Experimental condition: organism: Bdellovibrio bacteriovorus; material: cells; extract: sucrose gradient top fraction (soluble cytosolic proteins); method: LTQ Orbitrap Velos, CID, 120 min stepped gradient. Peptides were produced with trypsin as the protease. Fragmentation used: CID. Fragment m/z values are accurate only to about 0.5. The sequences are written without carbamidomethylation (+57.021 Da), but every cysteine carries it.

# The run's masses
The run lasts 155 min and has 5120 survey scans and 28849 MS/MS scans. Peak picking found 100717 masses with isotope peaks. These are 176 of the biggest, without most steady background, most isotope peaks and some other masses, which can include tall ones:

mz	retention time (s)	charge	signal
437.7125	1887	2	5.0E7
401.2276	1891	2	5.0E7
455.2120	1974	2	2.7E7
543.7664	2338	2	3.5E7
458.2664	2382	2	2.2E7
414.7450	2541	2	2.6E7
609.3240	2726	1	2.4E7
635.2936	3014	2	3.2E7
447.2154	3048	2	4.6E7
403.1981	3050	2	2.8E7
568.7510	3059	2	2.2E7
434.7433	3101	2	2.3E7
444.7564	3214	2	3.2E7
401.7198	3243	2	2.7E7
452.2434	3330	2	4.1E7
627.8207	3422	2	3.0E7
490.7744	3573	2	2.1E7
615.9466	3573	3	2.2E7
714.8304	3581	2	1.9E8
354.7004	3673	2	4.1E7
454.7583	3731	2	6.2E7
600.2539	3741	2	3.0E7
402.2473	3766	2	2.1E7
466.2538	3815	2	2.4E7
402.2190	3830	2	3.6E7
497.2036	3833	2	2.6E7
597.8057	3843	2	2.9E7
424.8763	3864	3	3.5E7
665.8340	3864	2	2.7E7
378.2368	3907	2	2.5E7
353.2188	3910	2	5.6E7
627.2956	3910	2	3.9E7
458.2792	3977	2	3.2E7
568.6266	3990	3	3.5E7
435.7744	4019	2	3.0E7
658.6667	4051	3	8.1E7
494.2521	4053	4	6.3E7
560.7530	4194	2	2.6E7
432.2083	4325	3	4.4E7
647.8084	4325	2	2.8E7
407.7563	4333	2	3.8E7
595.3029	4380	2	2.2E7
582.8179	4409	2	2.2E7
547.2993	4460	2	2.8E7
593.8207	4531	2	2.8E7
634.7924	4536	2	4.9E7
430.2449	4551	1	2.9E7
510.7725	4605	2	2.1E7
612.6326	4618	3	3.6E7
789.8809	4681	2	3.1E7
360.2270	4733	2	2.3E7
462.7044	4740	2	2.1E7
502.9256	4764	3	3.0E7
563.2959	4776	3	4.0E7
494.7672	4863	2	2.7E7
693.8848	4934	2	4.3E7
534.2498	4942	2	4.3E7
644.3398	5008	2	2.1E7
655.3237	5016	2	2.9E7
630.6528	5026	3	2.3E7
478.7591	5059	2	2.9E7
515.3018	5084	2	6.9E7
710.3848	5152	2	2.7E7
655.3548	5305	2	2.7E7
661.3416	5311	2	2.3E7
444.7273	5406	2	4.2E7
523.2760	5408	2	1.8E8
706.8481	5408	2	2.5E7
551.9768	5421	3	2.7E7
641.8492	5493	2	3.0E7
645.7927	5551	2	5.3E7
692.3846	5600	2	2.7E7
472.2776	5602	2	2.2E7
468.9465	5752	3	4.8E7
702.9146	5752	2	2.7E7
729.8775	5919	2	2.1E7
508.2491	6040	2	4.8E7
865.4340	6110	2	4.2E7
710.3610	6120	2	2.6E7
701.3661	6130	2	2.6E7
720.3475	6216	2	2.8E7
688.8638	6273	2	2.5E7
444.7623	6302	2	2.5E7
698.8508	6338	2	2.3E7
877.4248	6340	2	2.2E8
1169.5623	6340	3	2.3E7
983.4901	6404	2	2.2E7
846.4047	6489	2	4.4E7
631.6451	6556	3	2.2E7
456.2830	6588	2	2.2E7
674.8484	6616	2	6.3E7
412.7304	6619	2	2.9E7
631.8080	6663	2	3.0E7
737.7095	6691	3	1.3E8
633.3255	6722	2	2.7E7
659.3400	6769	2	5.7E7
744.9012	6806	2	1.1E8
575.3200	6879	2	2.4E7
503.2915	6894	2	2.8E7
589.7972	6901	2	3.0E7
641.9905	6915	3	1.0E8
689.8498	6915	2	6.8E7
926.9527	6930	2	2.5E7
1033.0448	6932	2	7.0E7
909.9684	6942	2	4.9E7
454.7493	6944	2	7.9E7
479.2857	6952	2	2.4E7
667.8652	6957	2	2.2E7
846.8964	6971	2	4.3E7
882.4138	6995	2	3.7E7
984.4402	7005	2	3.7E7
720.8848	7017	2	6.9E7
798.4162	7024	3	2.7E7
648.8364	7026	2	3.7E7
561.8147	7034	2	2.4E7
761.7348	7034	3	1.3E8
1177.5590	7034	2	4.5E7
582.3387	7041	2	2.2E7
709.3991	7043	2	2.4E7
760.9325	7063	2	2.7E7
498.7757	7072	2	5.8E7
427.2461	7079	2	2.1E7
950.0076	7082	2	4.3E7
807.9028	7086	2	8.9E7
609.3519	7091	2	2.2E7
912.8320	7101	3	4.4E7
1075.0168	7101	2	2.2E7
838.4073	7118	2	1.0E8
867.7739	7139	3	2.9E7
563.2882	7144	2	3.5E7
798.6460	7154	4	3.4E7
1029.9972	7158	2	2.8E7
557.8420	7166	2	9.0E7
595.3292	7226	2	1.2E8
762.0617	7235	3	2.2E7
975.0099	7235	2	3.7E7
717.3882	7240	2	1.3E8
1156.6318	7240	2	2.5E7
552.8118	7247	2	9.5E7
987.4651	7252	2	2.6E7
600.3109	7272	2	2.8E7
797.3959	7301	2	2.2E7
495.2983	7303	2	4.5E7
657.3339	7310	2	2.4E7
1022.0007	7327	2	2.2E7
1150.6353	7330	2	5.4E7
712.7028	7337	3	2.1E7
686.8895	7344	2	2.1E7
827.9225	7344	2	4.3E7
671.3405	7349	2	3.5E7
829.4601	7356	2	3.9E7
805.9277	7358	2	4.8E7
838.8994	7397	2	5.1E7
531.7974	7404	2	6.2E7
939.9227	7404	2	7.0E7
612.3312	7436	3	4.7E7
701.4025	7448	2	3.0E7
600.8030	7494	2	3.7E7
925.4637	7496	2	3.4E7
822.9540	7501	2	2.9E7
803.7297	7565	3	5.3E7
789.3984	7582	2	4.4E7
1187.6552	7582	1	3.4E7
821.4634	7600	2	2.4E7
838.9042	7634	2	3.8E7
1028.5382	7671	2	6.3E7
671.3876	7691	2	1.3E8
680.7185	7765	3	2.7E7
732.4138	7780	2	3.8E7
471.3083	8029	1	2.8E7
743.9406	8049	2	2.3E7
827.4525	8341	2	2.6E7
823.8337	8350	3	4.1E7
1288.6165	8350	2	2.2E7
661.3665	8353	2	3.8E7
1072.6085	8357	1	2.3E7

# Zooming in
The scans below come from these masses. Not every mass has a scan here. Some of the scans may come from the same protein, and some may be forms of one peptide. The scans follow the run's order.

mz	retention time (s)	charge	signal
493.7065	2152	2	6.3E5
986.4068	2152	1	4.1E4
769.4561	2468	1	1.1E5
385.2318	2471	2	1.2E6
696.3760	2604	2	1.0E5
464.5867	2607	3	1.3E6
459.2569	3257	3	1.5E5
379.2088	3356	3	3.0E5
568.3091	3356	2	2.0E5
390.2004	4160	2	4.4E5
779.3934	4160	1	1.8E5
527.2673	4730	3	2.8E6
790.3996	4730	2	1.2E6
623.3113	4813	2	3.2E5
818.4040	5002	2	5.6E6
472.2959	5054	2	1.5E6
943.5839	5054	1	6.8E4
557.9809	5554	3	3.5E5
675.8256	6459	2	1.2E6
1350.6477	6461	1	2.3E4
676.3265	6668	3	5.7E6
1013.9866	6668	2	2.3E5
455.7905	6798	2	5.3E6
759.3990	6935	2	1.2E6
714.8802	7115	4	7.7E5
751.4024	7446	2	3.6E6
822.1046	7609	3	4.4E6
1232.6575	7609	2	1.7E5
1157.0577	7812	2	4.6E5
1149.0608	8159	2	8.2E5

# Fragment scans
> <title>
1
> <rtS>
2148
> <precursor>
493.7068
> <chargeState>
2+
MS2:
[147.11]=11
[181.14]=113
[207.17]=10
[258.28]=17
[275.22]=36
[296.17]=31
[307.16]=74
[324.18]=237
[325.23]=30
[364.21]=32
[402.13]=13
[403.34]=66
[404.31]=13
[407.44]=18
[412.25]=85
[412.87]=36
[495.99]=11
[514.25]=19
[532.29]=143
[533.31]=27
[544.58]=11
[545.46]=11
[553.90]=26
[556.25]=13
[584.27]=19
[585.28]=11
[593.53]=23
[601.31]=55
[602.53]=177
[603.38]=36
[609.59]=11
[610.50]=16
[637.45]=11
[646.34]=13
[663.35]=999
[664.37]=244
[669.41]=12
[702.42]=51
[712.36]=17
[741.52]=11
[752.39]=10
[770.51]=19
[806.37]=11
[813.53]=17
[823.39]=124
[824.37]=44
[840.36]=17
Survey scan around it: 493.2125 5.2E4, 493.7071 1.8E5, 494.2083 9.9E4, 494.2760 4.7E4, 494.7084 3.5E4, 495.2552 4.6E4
Matches:
1. YCMEQGAK | 99%
Source protein: Phosphoglycerate kinase (pgk, P62410)
Identified fragments:
275.22: y3
296.17: a2
307.16: b2-17
324.18: b2
403.34: y4
404.31: y4 iso1
412.25: y7^2+
532.29: y5
533.31: y5 iso1
663.35: y6
664.37: y6 iso1
823.39: y7
824.37: y7 iso1

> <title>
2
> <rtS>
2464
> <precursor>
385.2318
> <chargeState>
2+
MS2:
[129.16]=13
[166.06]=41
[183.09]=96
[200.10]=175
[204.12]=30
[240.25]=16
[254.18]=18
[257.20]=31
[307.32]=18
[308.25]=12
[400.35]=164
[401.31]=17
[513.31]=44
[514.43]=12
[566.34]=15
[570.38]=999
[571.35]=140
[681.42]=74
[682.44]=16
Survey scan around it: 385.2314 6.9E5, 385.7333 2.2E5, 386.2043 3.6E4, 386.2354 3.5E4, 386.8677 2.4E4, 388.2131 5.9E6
Matches:
1. AQGLPVGK | 99%
Source protein: Phosphoglycerate kinase (pgk, P62410)
Identified fragments:
129.16: y1-18
183.09: b2-17
200.10: b2
204.12: y2
400.35: y4
401.31: y4 iso1
513.31: y5
514.43: y5 iso1
566.34: b6
570.38: y6
571.35: y6 iso1
681.42: y7-17
682.44: y7-17 iso1

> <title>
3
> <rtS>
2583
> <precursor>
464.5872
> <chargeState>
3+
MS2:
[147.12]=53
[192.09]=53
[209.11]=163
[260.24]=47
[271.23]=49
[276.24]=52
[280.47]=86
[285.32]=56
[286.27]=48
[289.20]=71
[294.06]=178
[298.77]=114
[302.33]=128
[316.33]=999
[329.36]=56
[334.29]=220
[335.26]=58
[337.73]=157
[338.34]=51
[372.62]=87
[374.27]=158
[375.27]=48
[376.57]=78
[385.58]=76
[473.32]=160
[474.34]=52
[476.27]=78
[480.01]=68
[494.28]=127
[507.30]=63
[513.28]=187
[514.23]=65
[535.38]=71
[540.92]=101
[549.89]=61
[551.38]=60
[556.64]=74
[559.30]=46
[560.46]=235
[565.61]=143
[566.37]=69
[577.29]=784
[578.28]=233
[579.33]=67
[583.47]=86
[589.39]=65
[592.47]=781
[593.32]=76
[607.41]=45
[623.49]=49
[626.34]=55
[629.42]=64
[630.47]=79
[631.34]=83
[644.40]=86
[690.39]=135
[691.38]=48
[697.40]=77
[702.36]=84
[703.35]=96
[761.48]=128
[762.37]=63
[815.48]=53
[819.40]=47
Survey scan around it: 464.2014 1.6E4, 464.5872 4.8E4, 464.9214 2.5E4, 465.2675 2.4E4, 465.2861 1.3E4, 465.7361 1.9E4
Matches:
1. AHATIHALPSVM(+15.99)K | 99%
Source protein: Phosphoglycerate kinase (pgk, P62410)
Identified fragments:
147.12: y1
209.11: b2
289.20: y5^2+
294.06: y2
316.33: b6^2+
476.27: b5-18
494.28: b5
540.92: b11-18^2+
549.89: b11^2+
559.30: y5-18
577.29: y5
578.28: y5 iso1
583.47: y11-18^2+
592.47: y11^2+
623.49: b12^2+
631.34: b6
690.39: y6
691.38: y6 iso1
702.36: b7
761.48: y7
762.37: y7 iso1
815.48: b8

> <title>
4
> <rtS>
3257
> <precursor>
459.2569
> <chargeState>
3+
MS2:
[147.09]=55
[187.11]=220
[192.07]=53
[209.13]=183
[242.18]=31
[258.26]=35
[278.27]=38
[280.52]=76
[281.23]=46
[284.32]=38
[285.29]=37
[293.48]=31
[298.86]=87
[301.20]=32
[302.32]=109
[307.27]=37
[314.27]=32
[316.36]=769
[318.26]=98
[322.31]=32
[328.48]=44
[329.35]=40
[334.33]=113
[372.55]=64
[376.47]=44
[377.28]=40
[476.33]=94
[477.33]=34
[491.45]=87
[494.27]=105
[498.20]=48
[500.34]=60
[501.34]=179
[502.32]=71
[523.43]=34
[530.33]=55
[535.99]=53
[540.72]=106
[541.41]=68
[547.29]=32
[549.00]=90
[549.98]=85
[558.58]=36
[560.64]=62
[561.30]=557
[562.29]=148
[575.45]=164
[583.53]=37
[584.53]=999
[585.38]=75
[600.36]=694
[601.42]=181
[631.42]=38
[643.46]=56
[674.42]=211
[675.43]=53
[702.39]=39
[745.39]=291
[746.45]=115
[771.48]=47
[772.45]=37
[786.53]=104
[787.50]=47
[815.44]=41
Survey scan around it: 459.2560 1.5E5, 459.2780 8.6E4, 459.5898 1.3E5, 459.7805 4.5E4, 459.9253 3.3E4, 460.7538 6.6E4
Compared with scan 3, the neutral mass is about 15.99 Da lighter. The peaks in common include scan 3's b2, b5, b6, b6^2+, b7, b8 and y1. Moved by the same mass, divided by the ion's charge: scan 3's y2 to 278.27, y5 to 561.30, y6 to 674.42, y7 to 745.39, y11^2+ to 584.53.
Matches:
1. AHATIHALPSVMK | 99%
Source protein: Phosphoglycerate kinase (pgk, P62410)
Identified fragments:
147.09: y1
209.13: b2
278.27: y2
316.36: b6^2+
476.33: b5-18
477.33: b5-18 iso1
491.45: b10-18^2+
494.27: b5
500.34: b10^2+
549.00: y10^2+
561.30: y5
562.29: y5 iso1
575.45: y11-18^2+
584.53: y11^2+
631.42: b6
674.42: y6
675.43: y6 iso1
702.39: b7
745.39: y7
746.45: y7 iso1
815.44: b8

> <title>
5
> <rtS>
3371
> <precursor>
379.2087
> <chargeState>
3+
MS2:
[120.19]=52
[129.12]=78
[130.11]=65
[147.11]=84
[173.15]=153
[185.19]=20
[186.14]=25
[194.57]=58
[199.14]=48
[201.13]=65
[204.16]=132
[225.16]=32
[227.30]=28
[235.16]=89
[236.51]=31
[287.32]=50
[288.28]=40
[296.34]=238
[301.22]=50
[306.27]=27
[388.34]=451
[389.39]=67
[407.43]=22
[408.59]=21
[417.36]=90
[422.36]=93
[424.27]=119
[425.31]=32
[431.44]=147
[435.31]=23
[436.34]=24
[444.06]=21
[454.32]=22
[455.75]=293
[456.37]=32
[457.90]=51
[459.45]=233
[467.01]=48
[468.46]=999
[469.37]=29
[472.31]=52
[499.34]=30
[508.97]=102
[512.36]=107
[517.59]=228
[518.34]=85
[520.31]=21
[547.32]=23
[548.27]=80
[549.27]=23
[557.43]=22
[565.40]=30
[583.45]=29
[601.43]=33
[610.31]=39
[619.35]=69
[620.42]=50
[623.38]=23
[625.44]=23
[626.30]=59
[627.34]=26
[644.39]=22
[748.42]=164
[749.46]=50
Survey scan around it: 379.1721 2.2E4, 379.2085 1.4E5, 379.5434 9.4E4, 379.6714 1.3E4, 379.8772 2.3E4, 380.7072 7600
Matches:
1. TVRDFELAGK | 99%
Source protein: Phosphoglycerate kinase (pgk, P62410)
Identified fragments:
120.19: imm F
147.11: y1
173.15: a2
201.13: b2
204.16: y2
388.34: y4
389.39: y4 iso1
422.36: b7-18^2+
431.44: b7^2+
459.45: y8-18^2+
468.46: y8^2+
472.31: b4
508.97: y9-18^2+
619.35: b5
748.42: b6
749.46: b6 iso1

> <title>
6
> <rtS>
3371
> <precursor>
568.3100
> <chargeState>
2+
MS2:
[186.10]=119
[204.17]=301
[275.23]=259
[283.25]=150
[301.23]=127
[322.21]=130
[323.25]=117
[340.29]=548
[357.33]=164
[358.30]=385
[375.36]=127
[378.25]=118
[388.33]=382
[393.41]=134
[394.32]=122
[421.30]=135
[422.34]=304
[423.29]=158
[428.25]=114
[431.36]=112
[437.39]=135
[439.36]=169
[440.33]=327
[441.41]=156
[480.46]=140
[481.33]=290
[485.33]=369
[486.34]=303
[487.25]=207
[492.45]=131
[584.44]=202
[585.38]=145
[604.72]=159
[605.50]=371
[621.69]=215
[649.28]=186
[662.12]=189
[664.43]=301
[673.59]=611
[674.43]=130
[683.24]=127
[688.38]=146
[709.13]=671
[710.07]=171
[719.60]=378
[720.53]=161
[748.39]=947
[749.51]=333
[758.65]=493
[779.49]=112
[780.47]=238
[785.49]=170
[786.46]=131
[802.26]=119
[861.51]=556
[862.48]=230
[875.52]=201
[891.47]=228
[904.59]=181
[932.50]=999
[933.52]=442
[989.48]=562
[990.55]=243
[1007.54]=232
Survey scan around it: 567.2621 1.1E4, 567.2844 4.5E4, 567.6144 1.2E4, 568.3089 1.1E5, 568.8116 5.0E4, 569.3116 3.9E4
Same neutral mass as scan 5, at another charge and at about the same time. Shared peaks include scan 5's b6, y2 and y4.
Matches:
1. TVRDFELAGK | 98%
Source protein: Phosphoglycerate kinase (pgk, P62410)
Identified fragments:
204.17: y2
275.23: y3
340.29: b3-17
357.33: b3
388.33: y4
664.43: y6
748.39: b6
749.51: b6 iso1
779.49: y7
861.51: b7
862.48: b7 iso1
932.50: b8
933.52: b8 iso1
989.48: b9
990.55: b9 iso1

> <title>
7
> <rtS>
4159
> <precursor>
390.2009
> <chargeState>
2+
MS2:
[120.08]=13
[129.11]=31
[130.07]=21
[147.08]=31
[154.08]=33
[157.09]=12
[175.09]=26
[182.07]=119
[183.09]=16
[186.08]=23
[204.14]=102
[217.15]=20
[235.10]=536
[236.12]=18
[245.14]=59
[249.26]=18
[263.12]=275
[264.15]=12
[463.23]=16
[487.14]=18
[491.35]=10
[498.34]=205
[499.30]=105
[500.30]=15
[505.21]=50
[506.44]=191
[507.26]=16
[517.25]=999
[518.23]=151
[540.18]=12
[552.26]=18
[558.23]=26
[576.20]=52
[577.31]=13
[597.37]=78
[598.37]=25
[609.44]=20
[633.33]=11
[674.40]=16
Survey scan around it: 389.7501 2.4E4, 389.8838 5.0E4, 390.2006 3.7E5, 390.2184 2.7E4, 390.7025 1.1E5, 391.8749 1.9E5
Against scan 5, this peptide measures about 356.22 Da lighter. The peaks in common include scan 5's y1 and y2. Moved by the same mass: that scan's b5 to 263.12 (b2 here).
Matches:
1. DFELAGK | 95%
Source protein: Phosphoglycerate kinase (pgk, P62410)
Identified fragments:
129.11: y1-18
147.08: y1
186.08: y2-18
204.14: y2
235.10: a2
245.14: b2-18
263.12: b2
505.21: b4
517.25: y5
518.23: y5 iso1
558.23: b5-18
576.20: b5
577.31: b5 iso1

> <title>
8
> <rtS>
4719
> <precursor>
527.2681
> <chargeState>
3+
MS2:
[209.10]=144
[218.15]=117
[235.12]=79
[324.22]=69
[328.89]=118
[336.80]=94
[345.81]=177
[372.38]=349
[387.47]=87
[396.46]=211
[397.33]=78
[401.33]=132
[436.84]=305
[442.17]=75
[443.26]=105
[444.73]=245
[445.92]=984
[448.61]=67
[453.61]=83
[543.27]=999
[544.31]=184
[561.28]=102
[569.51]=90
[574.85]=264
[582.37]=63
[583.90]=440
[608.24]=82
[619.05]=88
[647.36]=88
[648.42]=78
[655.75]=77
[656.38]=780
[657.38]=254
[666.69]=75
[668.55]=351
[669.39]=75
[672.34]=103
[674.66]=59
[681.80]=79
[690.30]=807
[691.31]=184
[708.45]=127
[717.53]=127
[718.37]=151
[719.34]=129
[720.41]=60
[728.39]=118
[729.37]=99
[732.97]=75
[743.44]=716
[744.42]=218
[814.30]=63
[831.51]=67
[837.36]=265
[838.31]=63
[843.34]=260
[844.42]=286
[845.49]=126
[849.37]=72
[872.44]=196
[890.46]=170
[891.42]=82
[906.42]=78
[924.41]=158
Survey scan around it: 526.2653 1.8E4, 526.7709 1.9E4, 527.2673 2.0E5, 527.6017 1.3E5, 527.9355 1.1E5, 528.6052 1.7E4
Matches:
1. TKDDTEFSLEPVAK | 99%
Source protein: Phosphoglycerate kinase (pgk, P62410)
Identified fragments:
218.15: y2
328.89: y6^2+
345.81: b6^2+
372.38: y7^2+
436.84: y8-18^2+
442.17: b4-18
445.92: y8^2+
543.27: y5
544.31: y5 iso1
561.28: b5
574.85: b10-18^2+
583.90: b10^2+
656.38: y6
657.38: y6 iso1
681.80: b12^2+
690.30: b6
691.31: b6 iso1
708.45: b13-18^2+
717.53: b13^2+
743.44: y7
744.42: y7 iso1
837.36: b7
838.31: b7 iso1
872.44: y8-18
890.46: y8
891.42: y8 iso1
906.42: b8-18
924.41: b8

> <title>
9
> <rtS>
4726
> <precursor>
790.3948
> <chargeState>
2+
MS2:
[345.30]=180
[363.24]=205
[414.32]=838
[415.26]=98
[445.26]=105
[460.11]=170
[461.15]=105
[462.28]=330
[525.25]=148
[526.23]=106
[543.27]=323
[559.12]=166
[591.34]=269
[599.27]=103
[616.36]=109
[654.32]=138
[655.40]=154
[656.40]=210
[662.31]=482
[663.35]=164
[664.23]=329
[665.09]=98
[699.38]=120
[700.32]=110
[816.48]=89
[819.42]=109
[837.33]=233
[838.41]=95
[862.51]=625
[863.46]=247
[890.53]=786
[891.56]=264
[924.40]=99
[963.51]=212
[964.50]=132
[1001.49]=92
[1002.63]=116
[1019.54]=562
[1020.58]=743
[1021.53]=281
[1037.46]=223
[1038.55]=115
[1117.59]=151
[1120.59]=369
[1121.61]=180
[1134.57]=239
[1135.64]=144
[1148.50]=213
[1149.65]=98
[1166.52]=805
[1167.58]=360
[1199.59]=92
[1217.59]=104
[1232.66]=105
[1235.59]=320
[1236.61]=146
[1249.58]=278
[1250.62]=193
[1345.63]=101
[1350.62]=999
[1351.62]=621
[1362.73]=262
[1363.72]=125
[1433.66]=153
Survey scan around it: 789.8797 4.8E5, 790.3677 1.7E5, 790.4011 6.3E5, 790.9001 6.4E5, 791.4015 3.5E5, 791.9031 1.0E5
Same neutral mass as scan 8, at another charge and at about the same time. Recurring here: scan 8's b7, b8, y5, y6 and y8.
Matches:
1. TKDDTEFSLEPVAK | 99%
Source protein: Phosphoglycerate kinase (pgk, P62410)
Identified fragments:
345.30: b3
414.32: y4
415.26: y4 iso1
460.11: b4
525.25: y5-18
543.27: y5
656.40: y6
662.31: a6
819.42: b7-18
837.33: b7
838.41: b7 iso1
890.53: y8
891.56: y8 iso1
924.40: b8
1001.49: y9-18
1019.54: y9
1037.46: b9
1038.55: b9 iso1
1120.59: y10
1121.61: y10 iso1
1148.50: b10-18
1149.65: b10-18 iso1
1166.52: b10
1167.58: b10 iso1
1217.59: y11-18
1235.59: y11
1236.61: y11 iso1
1345.63: b12-17
1350.62: y12
1351.62: y12 iso1
1362.73: b12
1363.72: b12 iso1
1433.66: b13

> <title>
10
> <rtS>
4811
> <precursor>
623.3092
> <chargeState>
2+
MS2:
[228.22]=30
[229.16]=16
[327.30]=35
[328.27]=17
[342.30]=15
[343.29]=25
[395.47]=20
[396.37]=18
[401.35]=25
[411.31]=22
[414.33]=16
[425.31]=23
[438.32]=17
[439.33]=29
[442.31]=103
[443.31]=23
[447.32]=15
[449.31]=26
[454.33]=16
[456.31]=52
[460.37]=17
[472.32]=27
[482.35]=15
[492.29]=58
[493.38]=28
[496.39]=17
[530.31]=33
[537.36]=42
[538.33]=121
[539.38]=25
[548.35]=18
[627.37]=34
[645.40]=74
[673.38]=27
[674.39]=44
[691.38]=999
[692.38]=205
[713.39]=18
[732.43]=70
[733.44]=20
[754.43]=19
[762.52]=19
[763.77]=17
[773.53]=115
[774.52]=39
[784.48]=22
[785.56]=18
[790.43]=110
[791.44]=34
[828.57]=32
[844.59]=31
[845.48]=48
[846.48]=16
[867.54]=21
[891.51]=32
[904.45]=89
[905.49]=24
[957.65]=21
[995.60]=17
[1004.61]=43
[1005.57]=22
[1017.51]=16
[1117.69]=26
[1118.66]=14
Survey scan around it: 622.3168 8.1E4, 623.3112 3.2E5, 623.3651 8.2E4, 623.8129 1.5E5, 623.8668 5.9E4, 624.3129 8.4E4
Matches:
1. LDLNVPM(+15.99)ENGK | 99%
Source protein: Phosphoglycerate kinase (pgk, P62410)
Identified fragments:
439.33: b4-17
456.31: b4
537.36: b5-18
538.33: b5-17
539.38: b5-17 iso1
673.38: y6-18
674.39: y6-17
691.38: y6
692.38: y6 iso1
773.53: y7-17
774.52: y7-17 iso1
790.43: y7
791.44: y7 iso1
904.45: y8
905.49: y8 iso1

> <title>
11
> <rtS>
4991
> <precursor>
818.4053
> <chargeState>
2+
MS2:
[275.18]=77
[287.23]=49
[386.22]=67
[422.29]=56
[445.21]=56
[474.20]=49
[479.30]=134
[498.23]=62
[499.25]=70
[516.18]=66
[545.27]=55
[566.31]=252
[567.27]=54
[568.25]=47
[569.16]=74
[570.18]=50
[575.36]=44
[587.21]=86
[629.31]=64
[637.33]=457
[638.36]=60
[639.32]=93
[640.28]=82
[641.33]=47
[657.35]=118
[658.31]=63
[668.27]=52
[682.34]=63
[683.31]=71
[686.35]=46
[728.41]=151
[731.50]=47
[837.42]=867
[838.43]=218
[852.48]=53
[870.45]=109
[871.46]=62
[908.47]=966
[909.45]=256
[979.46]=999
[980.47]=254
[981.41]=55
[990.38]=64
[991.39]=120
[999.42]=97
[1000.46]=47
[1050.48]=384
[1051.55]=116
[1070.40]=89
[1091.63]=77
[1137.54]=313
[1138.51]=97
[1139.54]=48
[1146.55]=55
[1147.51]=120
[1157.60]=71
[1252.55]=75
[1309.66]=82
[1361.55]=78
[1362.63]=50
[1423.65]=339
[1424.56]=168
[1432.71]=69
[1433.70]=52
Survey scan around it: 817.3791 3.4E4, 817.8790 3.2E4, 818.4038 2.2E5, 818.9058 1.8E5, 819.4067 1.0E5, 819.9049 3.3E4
Matches:
1. IVGGGDSAAAAEASGFAGK | 99%
Source protein: Phosphoglycerate kinase (pgk, P62410)
Identified fragments:
275.18: y3
422.29: y4
479.30: y5
499.25: b6
566.31: y6
567.27: y6 iso1
629.31: a8
637.33: y7
638.36: y7 iso1
639.32: b8-18
657.35: b8
658.31: b8 iso1
728.41: b9
837.42: y9
838.43: y9 iso1
852.48: b11-18
870.45: b11
871.46: b11 iso1
908.47: y10
909.45: y10 iso1
979.46: y11
980.47: y11 iso1
999.42: b12
1000.46: b12 iso1
1050.48: y12
1051.55: y12 iso1
1070.40: b13
1137.54: y13
1138.51: y13 iso1
1157.60: b14
1252.55: y14
1309.66: y15
1361.55: b16
1362.63: b16 iso1
1423.65: y17
1424.56: y17 iso1
1432.71: b17
1433.70: b17 iso1

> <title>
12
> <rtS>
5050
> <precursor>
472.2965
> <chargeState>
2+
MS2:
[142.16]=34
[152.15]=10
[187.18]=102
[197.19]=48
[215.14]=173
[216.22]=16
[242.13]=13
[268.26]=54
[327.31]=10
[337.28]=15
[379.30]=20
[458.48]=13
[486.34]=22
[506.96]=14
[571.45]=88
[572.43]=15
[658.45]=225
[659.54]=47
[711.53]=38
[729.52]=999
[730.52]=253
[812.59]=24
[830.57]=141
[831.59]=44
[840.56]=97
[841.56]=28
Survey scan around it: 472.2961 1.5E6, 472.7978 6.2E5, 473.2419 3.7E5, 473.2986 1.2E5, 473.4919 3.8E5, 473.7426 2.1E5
Matches:
1. ITASLPTIK | 99%
Source protein: Phosphoglycerate kinase (pgk, P62410)
Identified fragments:
187.18: a2
197.19: b2-18
215.14: b2
268.26: b3-18
486.34: b5
571.45: y5
572.43: y5 iso1
658.45: y6
659.54: y6 iso1
711.53: y7-18
729.52: y7
730.52: y7 iso1
812.59: y8-18
830.57: y8
831.59: y8 iso1

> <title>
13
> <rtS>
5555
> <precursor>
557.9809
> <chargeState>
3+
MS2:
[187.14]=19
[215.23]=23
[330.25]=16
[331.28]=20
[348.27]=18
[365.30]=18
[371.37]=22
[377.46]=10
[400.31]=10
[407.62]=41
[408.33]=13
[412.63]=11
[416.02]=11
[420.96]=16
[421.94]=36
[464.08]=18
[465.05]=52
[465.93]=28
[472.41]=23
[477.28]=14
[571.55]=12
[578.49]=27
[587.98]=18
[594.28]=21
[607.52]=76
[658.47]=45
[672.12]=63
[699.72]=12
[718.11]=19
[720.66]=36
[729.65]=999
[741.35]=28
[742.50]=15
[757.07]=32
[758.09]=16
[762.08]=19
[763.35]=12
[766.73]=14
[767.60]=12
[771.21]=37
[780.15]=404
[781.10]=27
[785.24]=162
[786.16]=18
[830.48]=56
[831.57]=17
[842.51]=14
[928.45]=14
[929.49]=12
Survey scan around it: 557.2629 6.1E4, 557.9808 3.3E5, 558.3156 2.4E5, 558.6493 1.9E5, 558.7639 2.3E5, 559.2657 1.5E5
Relative to scan 12, this peptide measures about 728.34 Da heavier. Shared peaks include that scan's b2, y6 and y8.
Matches:
1. ITDENRITASLPTIK | 99%
Source protein: Phosphoglycerate kinase (pgk, P62410)
Identified fragments:
215.23: b2
421.94: b7^2+
607.52: y11^2+
658.47: y6
672.12: y12^2+
720.66: y13-18^2+
729.65: y13^2+ or y7
771.21: y14-18^2+
780.15: y14^2+
830.48: y8
831.57: y8 iso1

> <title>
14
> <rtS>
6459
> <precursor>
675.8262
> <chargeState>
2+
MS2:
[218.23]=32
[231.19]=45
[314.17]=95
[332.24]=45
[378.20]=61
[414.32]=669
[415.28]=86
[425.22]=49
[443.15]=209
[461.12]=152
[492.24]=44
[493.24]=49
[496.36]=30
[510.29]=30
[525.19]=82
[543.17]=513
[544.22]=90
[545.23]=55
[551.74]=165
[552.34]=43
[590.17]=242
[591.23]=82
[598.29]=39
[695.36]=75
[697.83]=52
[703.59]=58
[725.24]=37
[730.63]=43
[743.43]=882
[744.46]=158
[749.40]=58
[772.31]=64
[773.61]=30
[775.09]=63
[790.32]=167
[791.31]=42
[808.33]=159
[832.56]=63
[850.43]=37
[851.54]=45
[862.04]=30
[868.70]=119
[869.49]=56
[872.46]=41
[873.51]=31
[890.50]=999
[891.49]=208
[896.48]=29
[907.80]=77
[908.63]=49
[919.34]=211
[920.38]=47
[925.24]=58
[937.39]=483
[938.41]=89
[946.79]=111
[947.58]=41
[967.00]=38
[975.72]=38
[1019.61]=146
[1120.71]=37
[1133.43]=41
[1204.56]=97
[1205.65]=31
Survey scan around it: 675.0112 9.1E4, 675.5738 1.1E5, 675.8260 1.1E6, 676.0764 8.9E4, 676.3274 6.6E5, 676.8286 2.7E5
Relative to scan 9, this peptide measures about 229.14 Da lighter. The peaks in common include that scan's y4, y5, y8, y9 and y10. Moved by the same mass: scan 9's b4 to 231.19 (b2 here), b8 to 695.36 (b6 here), b9 to 808.33 (b7 here), b10 to 937.39 (b8 here), b12 to 1133.43 (b10 here).
Matches:
1. DDTEFSLEPVAK | 99%
Source protein: Phosphoglycerate kinase (pgk, P62410)
Identified fragments:
218.23: y2
231.19: b2
314.17: b3-18
332.24: b3
414.32: y4
415.28: y4 iso1
443.15: b4-18
461.12: b4
510.29: y9^2+
543.17: y5
544.22: y5 iso1
590.17: b5-18
591.23: b5-18 iso1
695.36: b6
743.43: y7
744.46: y7 iso1
790.32: b7-18
791.31: b7-18 iso1
808.33: b7
872.46: y8-18
890.50: y8
891.49: y8 iso1
919.34: b8-18
920.38: b8-18 iso1
937.39: b8
938.41: b8 iso1
1019.61: y9
1120.71: y10
1133.43: b10
1204.56: b11
1205.65: b11 iso1

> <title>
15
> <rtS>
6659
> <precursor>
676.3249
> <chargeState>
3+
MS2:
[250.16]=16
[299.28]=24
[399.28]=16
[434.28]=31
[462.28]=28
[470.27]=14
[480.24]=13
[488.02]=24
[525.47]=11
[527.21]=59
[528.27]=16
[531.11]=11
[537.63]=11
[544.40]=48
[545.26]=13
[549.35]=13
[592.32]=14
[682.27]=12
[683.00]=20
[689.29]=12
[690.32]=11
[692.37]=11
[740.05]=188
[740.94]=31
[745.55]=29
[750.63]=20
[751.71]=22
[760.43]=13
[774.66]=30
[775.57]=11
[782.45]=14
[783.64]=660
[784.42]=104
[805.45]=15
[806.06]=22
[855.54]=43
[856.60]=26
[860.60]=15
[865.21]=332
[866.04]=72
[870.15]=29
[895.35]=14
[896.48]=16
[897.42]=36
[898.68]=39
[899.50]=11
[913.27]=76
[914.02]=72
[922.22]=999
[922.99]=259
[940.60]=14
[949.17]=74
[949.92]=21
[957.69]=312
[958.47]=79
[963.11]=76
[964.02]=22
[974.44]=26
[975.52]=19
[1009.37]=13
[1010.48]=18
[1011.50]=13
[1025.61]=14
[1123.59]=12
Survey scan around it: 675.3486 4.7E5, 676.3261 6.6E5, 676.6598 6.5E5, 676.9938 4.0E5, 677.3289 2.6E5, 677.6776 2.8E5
Matches:
1. IANYSDIYINDAFGASHR | 99%
Source protein: Phosphoglycerate kinase (pgk, P62410)
Identified fragments:
299.28: b3
434.28: a4
462.28: b4
544.40: y10^2+
740.05: y13^2+
745.55: y7
783.64: y14^2+
806.06: b15-18^2+
865.21: y15^2+
922.22: y16^2+
957.69: y17^2+
974.44: y9
975.52: y9 iso1

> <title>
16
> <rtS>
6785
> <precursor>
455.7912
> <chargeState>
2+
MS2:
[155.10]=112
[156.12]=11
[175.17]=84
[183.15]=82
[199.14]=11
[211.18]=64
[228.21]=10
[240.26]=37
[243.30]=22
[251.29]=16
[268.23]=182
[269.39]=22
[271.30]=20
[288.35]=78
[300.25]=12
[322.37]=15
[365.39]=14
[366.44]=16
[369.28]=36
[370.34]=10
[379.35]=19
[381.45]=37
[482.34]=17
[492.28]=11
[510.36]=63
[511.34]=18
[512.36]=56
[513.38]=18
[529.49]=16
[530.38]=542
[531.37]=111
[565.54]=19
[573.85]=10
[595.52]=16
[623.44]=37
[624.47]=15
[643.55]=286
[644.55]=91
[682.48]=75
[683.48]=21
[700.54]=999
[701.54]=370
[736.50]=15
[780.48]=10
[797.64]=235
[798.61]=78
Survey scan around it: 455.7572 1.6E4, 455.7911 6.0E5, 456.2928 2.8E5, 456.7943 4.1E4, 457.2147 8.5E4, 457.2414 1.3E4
Matches:
1. LPGLEILR | 99%
Source protein: Phosphoglycerate kinase (pgk, P62410)
Identified fragments:
175.17: y1
183.15: a2
211.18: b2
240.26: a3
268.23: b3
271.30: y2-17
288.35: y2
381.45: b4
510.36: b5
511.34: b5 iso1
512.36: y4-18
530.38: y4
531.37: y4 iso1
623.44: b6
624.47: b6 iso1
643.55: y5
644.55: y5 iso1
682.48: y6-18
700.54: y6
701.54: y6 iso1
797.64: y7
798.61: y7 iso1

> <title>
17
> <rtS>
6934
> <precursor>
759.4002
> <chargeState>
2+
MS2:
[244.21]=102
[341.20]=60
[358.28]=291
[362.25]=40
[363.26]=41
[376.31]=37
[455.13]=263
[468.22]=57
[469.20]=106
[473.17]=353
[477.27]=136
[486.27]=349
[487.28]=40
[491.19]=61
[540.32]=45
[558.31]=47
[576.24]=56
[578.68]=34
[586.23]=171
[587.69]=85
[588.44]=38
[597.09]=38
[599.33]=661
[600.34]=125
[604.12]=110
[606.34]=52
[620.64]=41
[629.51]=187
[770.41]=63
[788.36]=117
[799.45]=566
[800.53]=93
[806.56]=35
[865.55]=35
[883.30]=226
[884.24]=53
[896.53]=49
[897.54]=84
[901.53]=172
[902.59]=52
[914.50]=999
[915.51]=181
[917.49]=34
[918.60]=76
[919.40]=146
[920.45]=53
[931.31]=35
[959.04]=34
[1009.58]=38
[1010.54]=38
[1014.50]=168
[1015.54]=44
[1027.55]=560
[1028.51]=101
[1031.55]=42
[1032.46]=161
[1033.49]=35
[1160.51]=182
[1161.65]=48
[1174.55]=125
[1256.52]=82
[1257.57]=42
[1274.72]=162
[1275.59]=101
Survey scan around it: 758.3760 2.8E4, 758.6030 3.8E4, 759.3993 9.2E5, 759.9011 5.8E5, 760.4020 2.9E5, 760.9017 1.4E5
Matches:
1. EITM(+15.99)LDSLLQNPK | 99%
Source protein: Phosphoglycerate kinase (pgk, P62410)
Identified fragments:
244.21: y2
341.20: y3-17
358.28: y3
468.22: y4-18
469.20: y4-17
473.17: b4-18
486.27: y4
487.28: y4 iso1
491.19: b4
576.24: a5
586.23: b5-18
587.69: y10^2+
599.33: y5
600.34: y5 iso1
629.51: y11-18^2+
788.36: b7-18
799.45: y7
800.53: y7 iso1
896.53: y8-18
897.54: y8-17
914.50: y8
915.51: y8 iso1
919.40: b8
920.45: b8 iso1
1009.58: y9-18
1014.50: b9-18
1015.54: b9-18 iso1
1027.55: y9
1028.51: y9 iso1
1032.46: b9
1033.49: b9 iso1
1160.51: b10
1161.65: b10 iso1
1174.55: y10
1256.52: b11-18
1274.72: b11

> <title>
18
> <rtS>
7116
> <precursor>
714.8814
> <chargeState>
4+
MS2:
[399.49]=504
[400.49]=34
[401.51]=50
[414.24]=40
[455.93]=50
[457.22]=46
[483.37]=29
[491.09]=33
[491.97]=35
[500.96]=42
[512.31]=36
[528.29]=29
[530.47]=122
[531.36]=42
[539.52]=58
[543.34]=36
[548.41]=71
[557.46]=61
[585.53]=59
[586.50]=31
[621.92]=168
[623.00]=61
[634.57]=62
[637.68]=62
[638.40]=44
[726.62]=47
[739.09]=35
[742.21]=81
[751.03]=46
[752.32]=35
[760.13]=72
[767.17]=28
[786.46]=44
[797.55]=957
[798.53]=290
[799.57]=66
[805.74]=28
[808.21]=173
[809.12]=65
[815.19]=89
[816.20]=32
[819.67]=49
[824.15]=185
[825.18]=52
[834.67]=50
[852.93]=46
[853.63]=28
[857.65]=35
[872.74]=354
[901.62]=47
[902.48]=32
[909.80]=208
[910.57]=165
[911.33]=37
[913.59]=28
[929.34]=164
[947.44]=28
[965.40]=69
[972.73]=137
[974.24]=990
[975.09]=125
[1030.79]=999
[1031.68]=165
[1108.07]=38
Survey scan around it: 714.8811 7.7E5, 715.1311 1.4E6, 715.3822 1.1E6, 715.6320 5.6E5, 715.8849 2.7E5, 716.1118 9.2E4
Matches:
1. MTHISTGGGASLEYLQGDKLPGLEILR | 99%
Source protein: Phosphoglycerate kinase (pgk, P62410)
Identified fragments:
399.49: y7^2+
483.37: b4
512.31: y4-18
530.47: y4
531.36: y4 iso1
621.92: b13^2+
726.62: y13^2+
797.55: y7
798.53: y7 iso1
808.21: y14^2+
815.19: b16-18^2+
824.15: b16^2+
872.74: y15^2+
913.59: b10
929.34: y16^2+
972.73: y17^2+
974.24: b19^2+
1030.79: b20^2+

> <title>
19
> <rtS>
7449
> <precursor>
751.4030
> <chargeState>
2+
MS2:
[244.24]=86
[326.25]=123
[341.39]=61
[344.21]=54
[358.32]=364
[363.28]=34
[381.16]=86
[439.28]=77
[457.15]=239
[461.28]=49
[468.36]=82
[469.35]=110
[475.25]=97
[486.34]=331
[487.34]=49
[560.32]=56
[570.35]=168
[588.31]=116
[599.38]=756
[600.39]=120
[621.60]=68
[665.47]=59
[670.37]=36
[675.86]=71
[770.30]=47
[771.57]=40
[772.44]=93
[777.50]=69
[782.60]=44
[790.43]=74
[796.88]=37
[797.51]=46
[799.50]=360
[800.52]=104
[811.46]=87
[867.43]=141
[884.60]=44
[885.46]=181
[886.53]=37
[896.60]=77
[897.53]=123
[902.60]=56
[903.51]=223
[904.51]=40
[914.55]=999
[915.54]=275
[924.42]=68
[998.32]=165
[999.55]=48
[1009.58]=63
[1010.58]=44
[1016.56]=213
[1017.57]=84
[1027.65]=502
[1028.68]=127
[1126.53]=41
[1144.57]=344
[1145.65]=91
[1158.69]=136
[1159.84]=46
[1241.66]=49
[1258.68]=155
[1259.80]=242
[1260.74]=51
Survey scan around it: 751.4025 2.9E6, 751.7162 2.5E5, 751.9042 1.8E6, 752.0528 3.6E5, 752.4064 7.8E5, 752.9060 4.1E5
Against scan 17, the neutral mass is about 15.99 Da lighter. The peaks in common include scan 17's y2, y3, y4, y5, y7, y8 and y9. Shifted by that mass: that scan's b4 to 475.25, b8 to 903.51, b9 to 1016.56, b10 to 1144.57, b11 to 1258.68.
Matches:
1. EITMLDSLLQNPK | 99%
Source protein: Phosphoglycerate kinase (pgk, P62410)
Identified fragments:
244.24: y2
326.25: b3-18
344.21: b3
358.32: y3
468.36: y4-18
469.35: y4-17
475.25: b4
486.34: y4
487.34: y4 iso1
560.32: a5
570.35: b5-18
588.31: b5
599.38: y5
600.39: y5 iso1
772.44: b7-18
790.43: b7
799.50: y7
800.52: y7 iso1
885.46: b8-18
886.53: b8-18 iso1
896.60: y8-18
897.53: y8-17
903.51: b8
904.51: b8 iso1
914.55: y8
915.54: y8 iso1
1009.58: y9-18
1016.56: b9
1017.57: b9 iso1
1027.65: y9
1028.68: y9 iso1
1144.57: b10
1145.65: b10 iso1
1158.69: y10
1159.84: y10 iso1
1258.68: b11
1259.80: y11
1260.74: y11 iso1

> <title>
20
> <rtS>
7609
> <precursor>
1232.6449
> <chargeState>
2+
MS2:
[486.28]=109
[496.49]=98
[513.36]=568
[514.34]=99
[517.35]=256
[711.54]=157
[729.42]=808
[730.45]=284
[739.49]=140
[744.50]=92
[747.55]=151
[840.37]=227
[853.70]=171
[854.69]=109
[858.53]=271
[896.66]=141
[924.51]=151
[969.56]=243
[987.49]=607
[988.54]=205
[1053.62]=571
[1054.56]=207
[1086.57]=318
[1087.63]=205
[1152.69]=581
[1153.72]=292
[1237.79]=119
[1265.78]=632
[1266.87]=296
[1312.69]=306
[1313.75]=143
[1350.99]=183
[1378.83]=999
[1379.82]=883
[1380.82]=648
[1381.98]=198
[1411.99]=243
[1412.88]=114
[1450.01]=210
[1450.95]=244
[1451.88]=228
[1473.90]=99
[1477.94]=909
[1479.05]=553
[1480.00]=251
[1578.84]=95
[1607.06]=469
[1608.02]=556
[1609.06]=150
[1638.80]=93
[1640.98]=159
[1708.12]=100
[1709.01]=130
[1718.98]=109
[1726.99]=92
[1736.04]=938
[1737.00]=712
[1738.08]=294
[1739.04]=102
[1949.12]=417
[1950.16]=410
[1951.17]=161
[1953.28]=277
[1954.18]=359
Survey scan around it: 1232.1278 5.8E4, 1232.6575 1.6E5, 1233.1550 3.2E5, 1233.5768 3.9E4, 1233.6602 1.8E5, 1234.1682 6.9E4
Matches:
1. RLQDLLNAEVILVEEPDSDAPK | 99%
Source protein: Phosphoglycerate kinase (pgk, P62410)
Identified fragments:
513.36: b4
514.34: b4 iso1
517.35: y5
711.54: a6
729.42: y7
730.45: y7 iso1
739.49: b6
840.37: y8-18
858.53: y8
896.66: a8
924.51: b8
969.56: y9-18
987.49: y9
988.54: y9 iso1
1053.62: b9
1054.56: b9 iso1
1086.57: y10
1087.63: y10 iso1
1152.69: b10
1153.72: b10 iso1
1237.79: a11
1265.78: b11
1266.87: b11 iso1
1312.69: y12
1313.75: y12 iso1
1378.83: b12
1379.82: b12 iso1
1477.94: b13
1479.05: b13 iso1
1607.06: b14
1608.02: b14 iso1
1718.98: b15-17
1736.04: b15
1737.00: b15 iso1

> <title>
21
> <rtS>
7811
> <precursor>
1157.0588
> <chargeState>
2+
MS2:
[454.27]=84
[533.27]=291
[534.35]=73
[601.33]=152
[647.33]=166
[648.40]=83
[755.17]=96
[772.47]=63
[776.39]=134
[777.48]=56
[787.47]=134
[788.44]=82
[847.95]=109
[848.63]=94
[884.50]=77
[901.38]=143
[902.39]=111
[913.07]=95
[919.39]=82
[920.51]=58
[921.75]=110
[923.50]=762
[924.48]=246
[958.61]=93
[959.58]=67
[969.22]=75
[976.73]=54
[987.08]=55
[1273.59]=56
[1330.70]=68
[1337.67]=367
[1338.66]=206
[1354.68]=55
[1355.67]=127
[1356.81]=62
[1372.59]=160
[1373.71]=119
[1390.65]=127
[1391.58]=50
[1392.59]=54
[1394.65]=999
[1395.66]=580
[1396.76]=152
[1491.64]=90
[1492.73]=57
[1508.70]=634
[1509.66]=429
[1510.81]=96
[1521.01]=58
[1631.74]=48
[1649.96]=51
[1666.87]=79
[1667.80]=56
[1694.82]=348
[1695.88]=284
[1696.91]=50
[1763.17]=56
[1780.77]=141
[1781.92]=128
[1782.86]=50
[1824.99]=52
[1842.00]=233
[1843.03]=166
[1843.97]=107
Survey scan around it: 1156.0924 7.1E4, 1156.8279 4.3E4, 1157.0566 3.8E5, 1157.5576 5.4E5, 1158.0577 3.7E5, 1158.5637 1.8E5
Matches:
1. EAGTIFWNGPM(+15.99)GIFENPAFAK | 90%
Source protein: Phosphoglycerate kinase (pgk, P62410)
Identified fragments:
454.27: b5-18
533.27: y5
534.35: y5 iso1
601.33: b6-18
647.33: y6
648.40: y6 iso1
755.17: y14^2+
776.39: y7
787.47: b7-18
788.44: b7-18 iso1
847.95: y15^2+
901.38: b8-18
919.39: b8
920.51: b8 iso1
921.75: y16^2+
923.50: y8
924.48: y8 iso1
1337.67: y12
1338.66: y12 iso1
1372.59: b13-18
1373.71: b13-18 iso1
1390.65: b13
1391.58: b13 iso1
1394.65: y13
1395.66: y13 iso1
1491.64: y14-17
1492.73: y14-17 iso1
1508.70: y14
1509.66: y14 iso1
1666.87: b15
1667.80: b15 iso1
1694.82: y15
1695.88: y15 iso1
1780.77: b16
1781.92: b16 iso1
1842.00: y16
1843.03: y16 iso1

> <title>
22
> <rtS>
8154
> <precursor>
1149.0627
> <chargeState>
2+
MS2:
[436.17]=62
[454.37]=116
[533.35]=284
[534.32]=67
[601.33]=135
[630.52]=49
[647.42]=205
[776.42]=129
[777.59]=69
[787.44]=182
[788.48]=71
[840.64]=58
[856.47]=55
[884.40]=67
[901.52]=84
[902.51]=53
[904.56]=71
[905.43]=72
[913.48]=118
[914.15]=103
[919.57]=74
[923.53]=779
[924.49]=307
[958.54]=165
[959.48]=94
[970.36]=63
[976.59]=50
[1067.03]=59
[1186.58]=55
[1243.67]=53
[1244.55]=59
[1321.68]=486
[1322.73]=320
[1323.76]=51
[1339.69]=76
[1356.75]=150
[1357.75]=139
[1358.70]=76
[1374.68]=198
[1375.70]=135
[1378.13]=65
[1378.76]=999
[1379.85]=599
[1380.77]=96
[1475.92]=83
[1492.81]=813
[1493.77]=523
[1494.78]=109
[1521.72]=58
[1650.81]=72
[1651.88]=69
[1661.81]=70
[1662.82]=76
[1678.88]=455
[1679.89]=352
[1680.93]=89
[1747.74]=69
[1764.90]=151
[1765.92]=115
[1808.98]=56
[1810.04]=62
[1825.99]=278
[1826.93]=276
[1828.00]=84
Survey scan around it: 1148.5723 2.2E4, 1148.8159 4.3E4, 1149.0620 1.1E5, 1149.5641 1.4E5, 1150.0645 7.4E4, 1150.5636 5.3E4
Compared with scan 21, this peptide measures about 15.99 Da lighter. Shared peaks include scan 21's b8, y5, y6, y7 and y8. Moved by the same mass: that scan's b13 to 1374.68, b15 to 1650.81, b16 to 1764.90, y12 to 1321.68, y13 to 1378.76.
Matches:
1. EAGTIFWNGPMGIFENPAFAK | 99%
Source protein: Phosphoglycerate kinase (pgk, P62410)
Identified fragments:
454.37: b5-18
533.35: y5
534.32: y5 iso1
601.33: b6-18
630.52: y6-17
647.42: y6
776.42: y7
787.44: b7-18
788.48: b7-18 iso1
901.52: b8-18
904.56: y16-18^2+
905.43: y8-18
913.48: y16^2+
919.57: b8
923.53: y8
924.49: y8 iso1
958.54: b9-18
976.59: b9
1186.58: b11-18
1243.67: b12-18
1244.55: b12-17
1321.68: y12
1322.73: y12 iso1
1356.75: b13-18
1357.75: b13-18 iso1
1374.68: b13
1375.70: b13 iso1
1378.76: y13
1379.85: y13 iso1
1492.81: y14
1493.77: y14 iso1
1521.72: b14
1650.81: b15
1651.88: b15 iso1
1661.81: y15-17
1662.82: y15-17 iso1
1678.88: y15
1679.89: y15 iso1
1747.74: b16-17
1764.90: b16
1765.92: b16 iso1
1808.98: y16-17
1810.04: y16-17 iso1
1825.99: y16
1826.93: y16 iso1

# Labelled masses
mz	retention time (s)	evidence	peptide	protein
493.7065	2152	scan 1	YCMEQGAK	pgk
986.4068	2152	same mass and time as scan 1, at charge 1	YCMEQGAK	pgk
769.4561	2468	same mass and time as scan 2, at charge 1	AQGLPVGK	pgk
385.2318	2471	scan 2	AQGLPVGK	pgk
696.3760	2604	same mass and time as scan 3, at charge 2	AHATIHALPSVM(+15.99)K	pgk
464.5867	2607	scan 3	AHATIHALPSVM(+15.99)K	pgk
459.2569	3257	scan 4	AHATIHALPSVMK	pgk
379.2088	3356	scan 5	TVRDFELAGK	pgk
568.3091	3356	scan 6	TVRDFELAGK	pgk
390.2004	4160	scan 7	DFELAGK	pgk
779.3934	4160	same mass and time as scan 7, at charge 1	DFELAGK	pgk
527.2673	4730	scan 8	TKDDTEFSLEPVAK	pgk
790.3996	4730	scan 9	TKDDTEFSLEPVAK	pgk
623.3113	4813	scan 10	LDLNVPM(+15.99)ENGK	pgk
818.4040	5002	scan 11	IVGGGDSAAAAEASGFAGK	pgk
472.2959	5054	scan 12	ITASLPTIK	pgk
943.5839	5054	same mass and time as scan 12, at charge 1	ITASLPTIK	pgk
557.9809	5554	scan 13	ITDENRITASLPTIK	pgk
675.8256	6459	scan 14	DDTEFSLEPVAK	pgk
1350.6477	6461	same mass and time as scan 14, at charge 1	DDTEFSLEPVAK	pgk
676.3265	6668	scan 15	IANYSDIYINDAFGASHR	pgk
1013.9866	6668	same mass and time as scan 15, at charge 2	IANYSDIYINDAFGASHR	pgk
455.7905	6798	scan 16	LPGLEILR	pgk
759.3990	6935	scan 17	EITM(+15.99)LDSLLQNPK	pgk
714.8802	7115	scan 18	MTHISTGGGASLEYLQGDKLPGLEILR	pgk
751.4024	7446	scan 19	EITMLDSLLQNPK	pgk
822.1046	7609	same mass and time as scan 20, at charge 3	RLQDLLNAEVILVEEPDSDAPK	pgk
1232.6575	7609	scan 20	RLQDLLNAEVILVEEPDSDAPK	pgk
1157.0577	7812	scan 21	EAGTIFWNGPM(+15.99)GIFENPAFAK	pgk
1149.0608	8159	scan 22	EAGTIFWNGPMGIFENPAFAK	pgk

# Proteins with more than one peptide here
- Scans 1, 2, 3, 4, 5, 6, 7, 8, 9, 10, 11, 12, 13, 14, 15, 16, 17, 18, 19, 20, 21 and 22: 17 peptides of Phosphoglycerate kinase (pgk, P62410). These scans cover residues 10-19, 25-58, 70-105, 139-169, 180-192, 234-241, 315-335 and 352-397 of its 401 residues.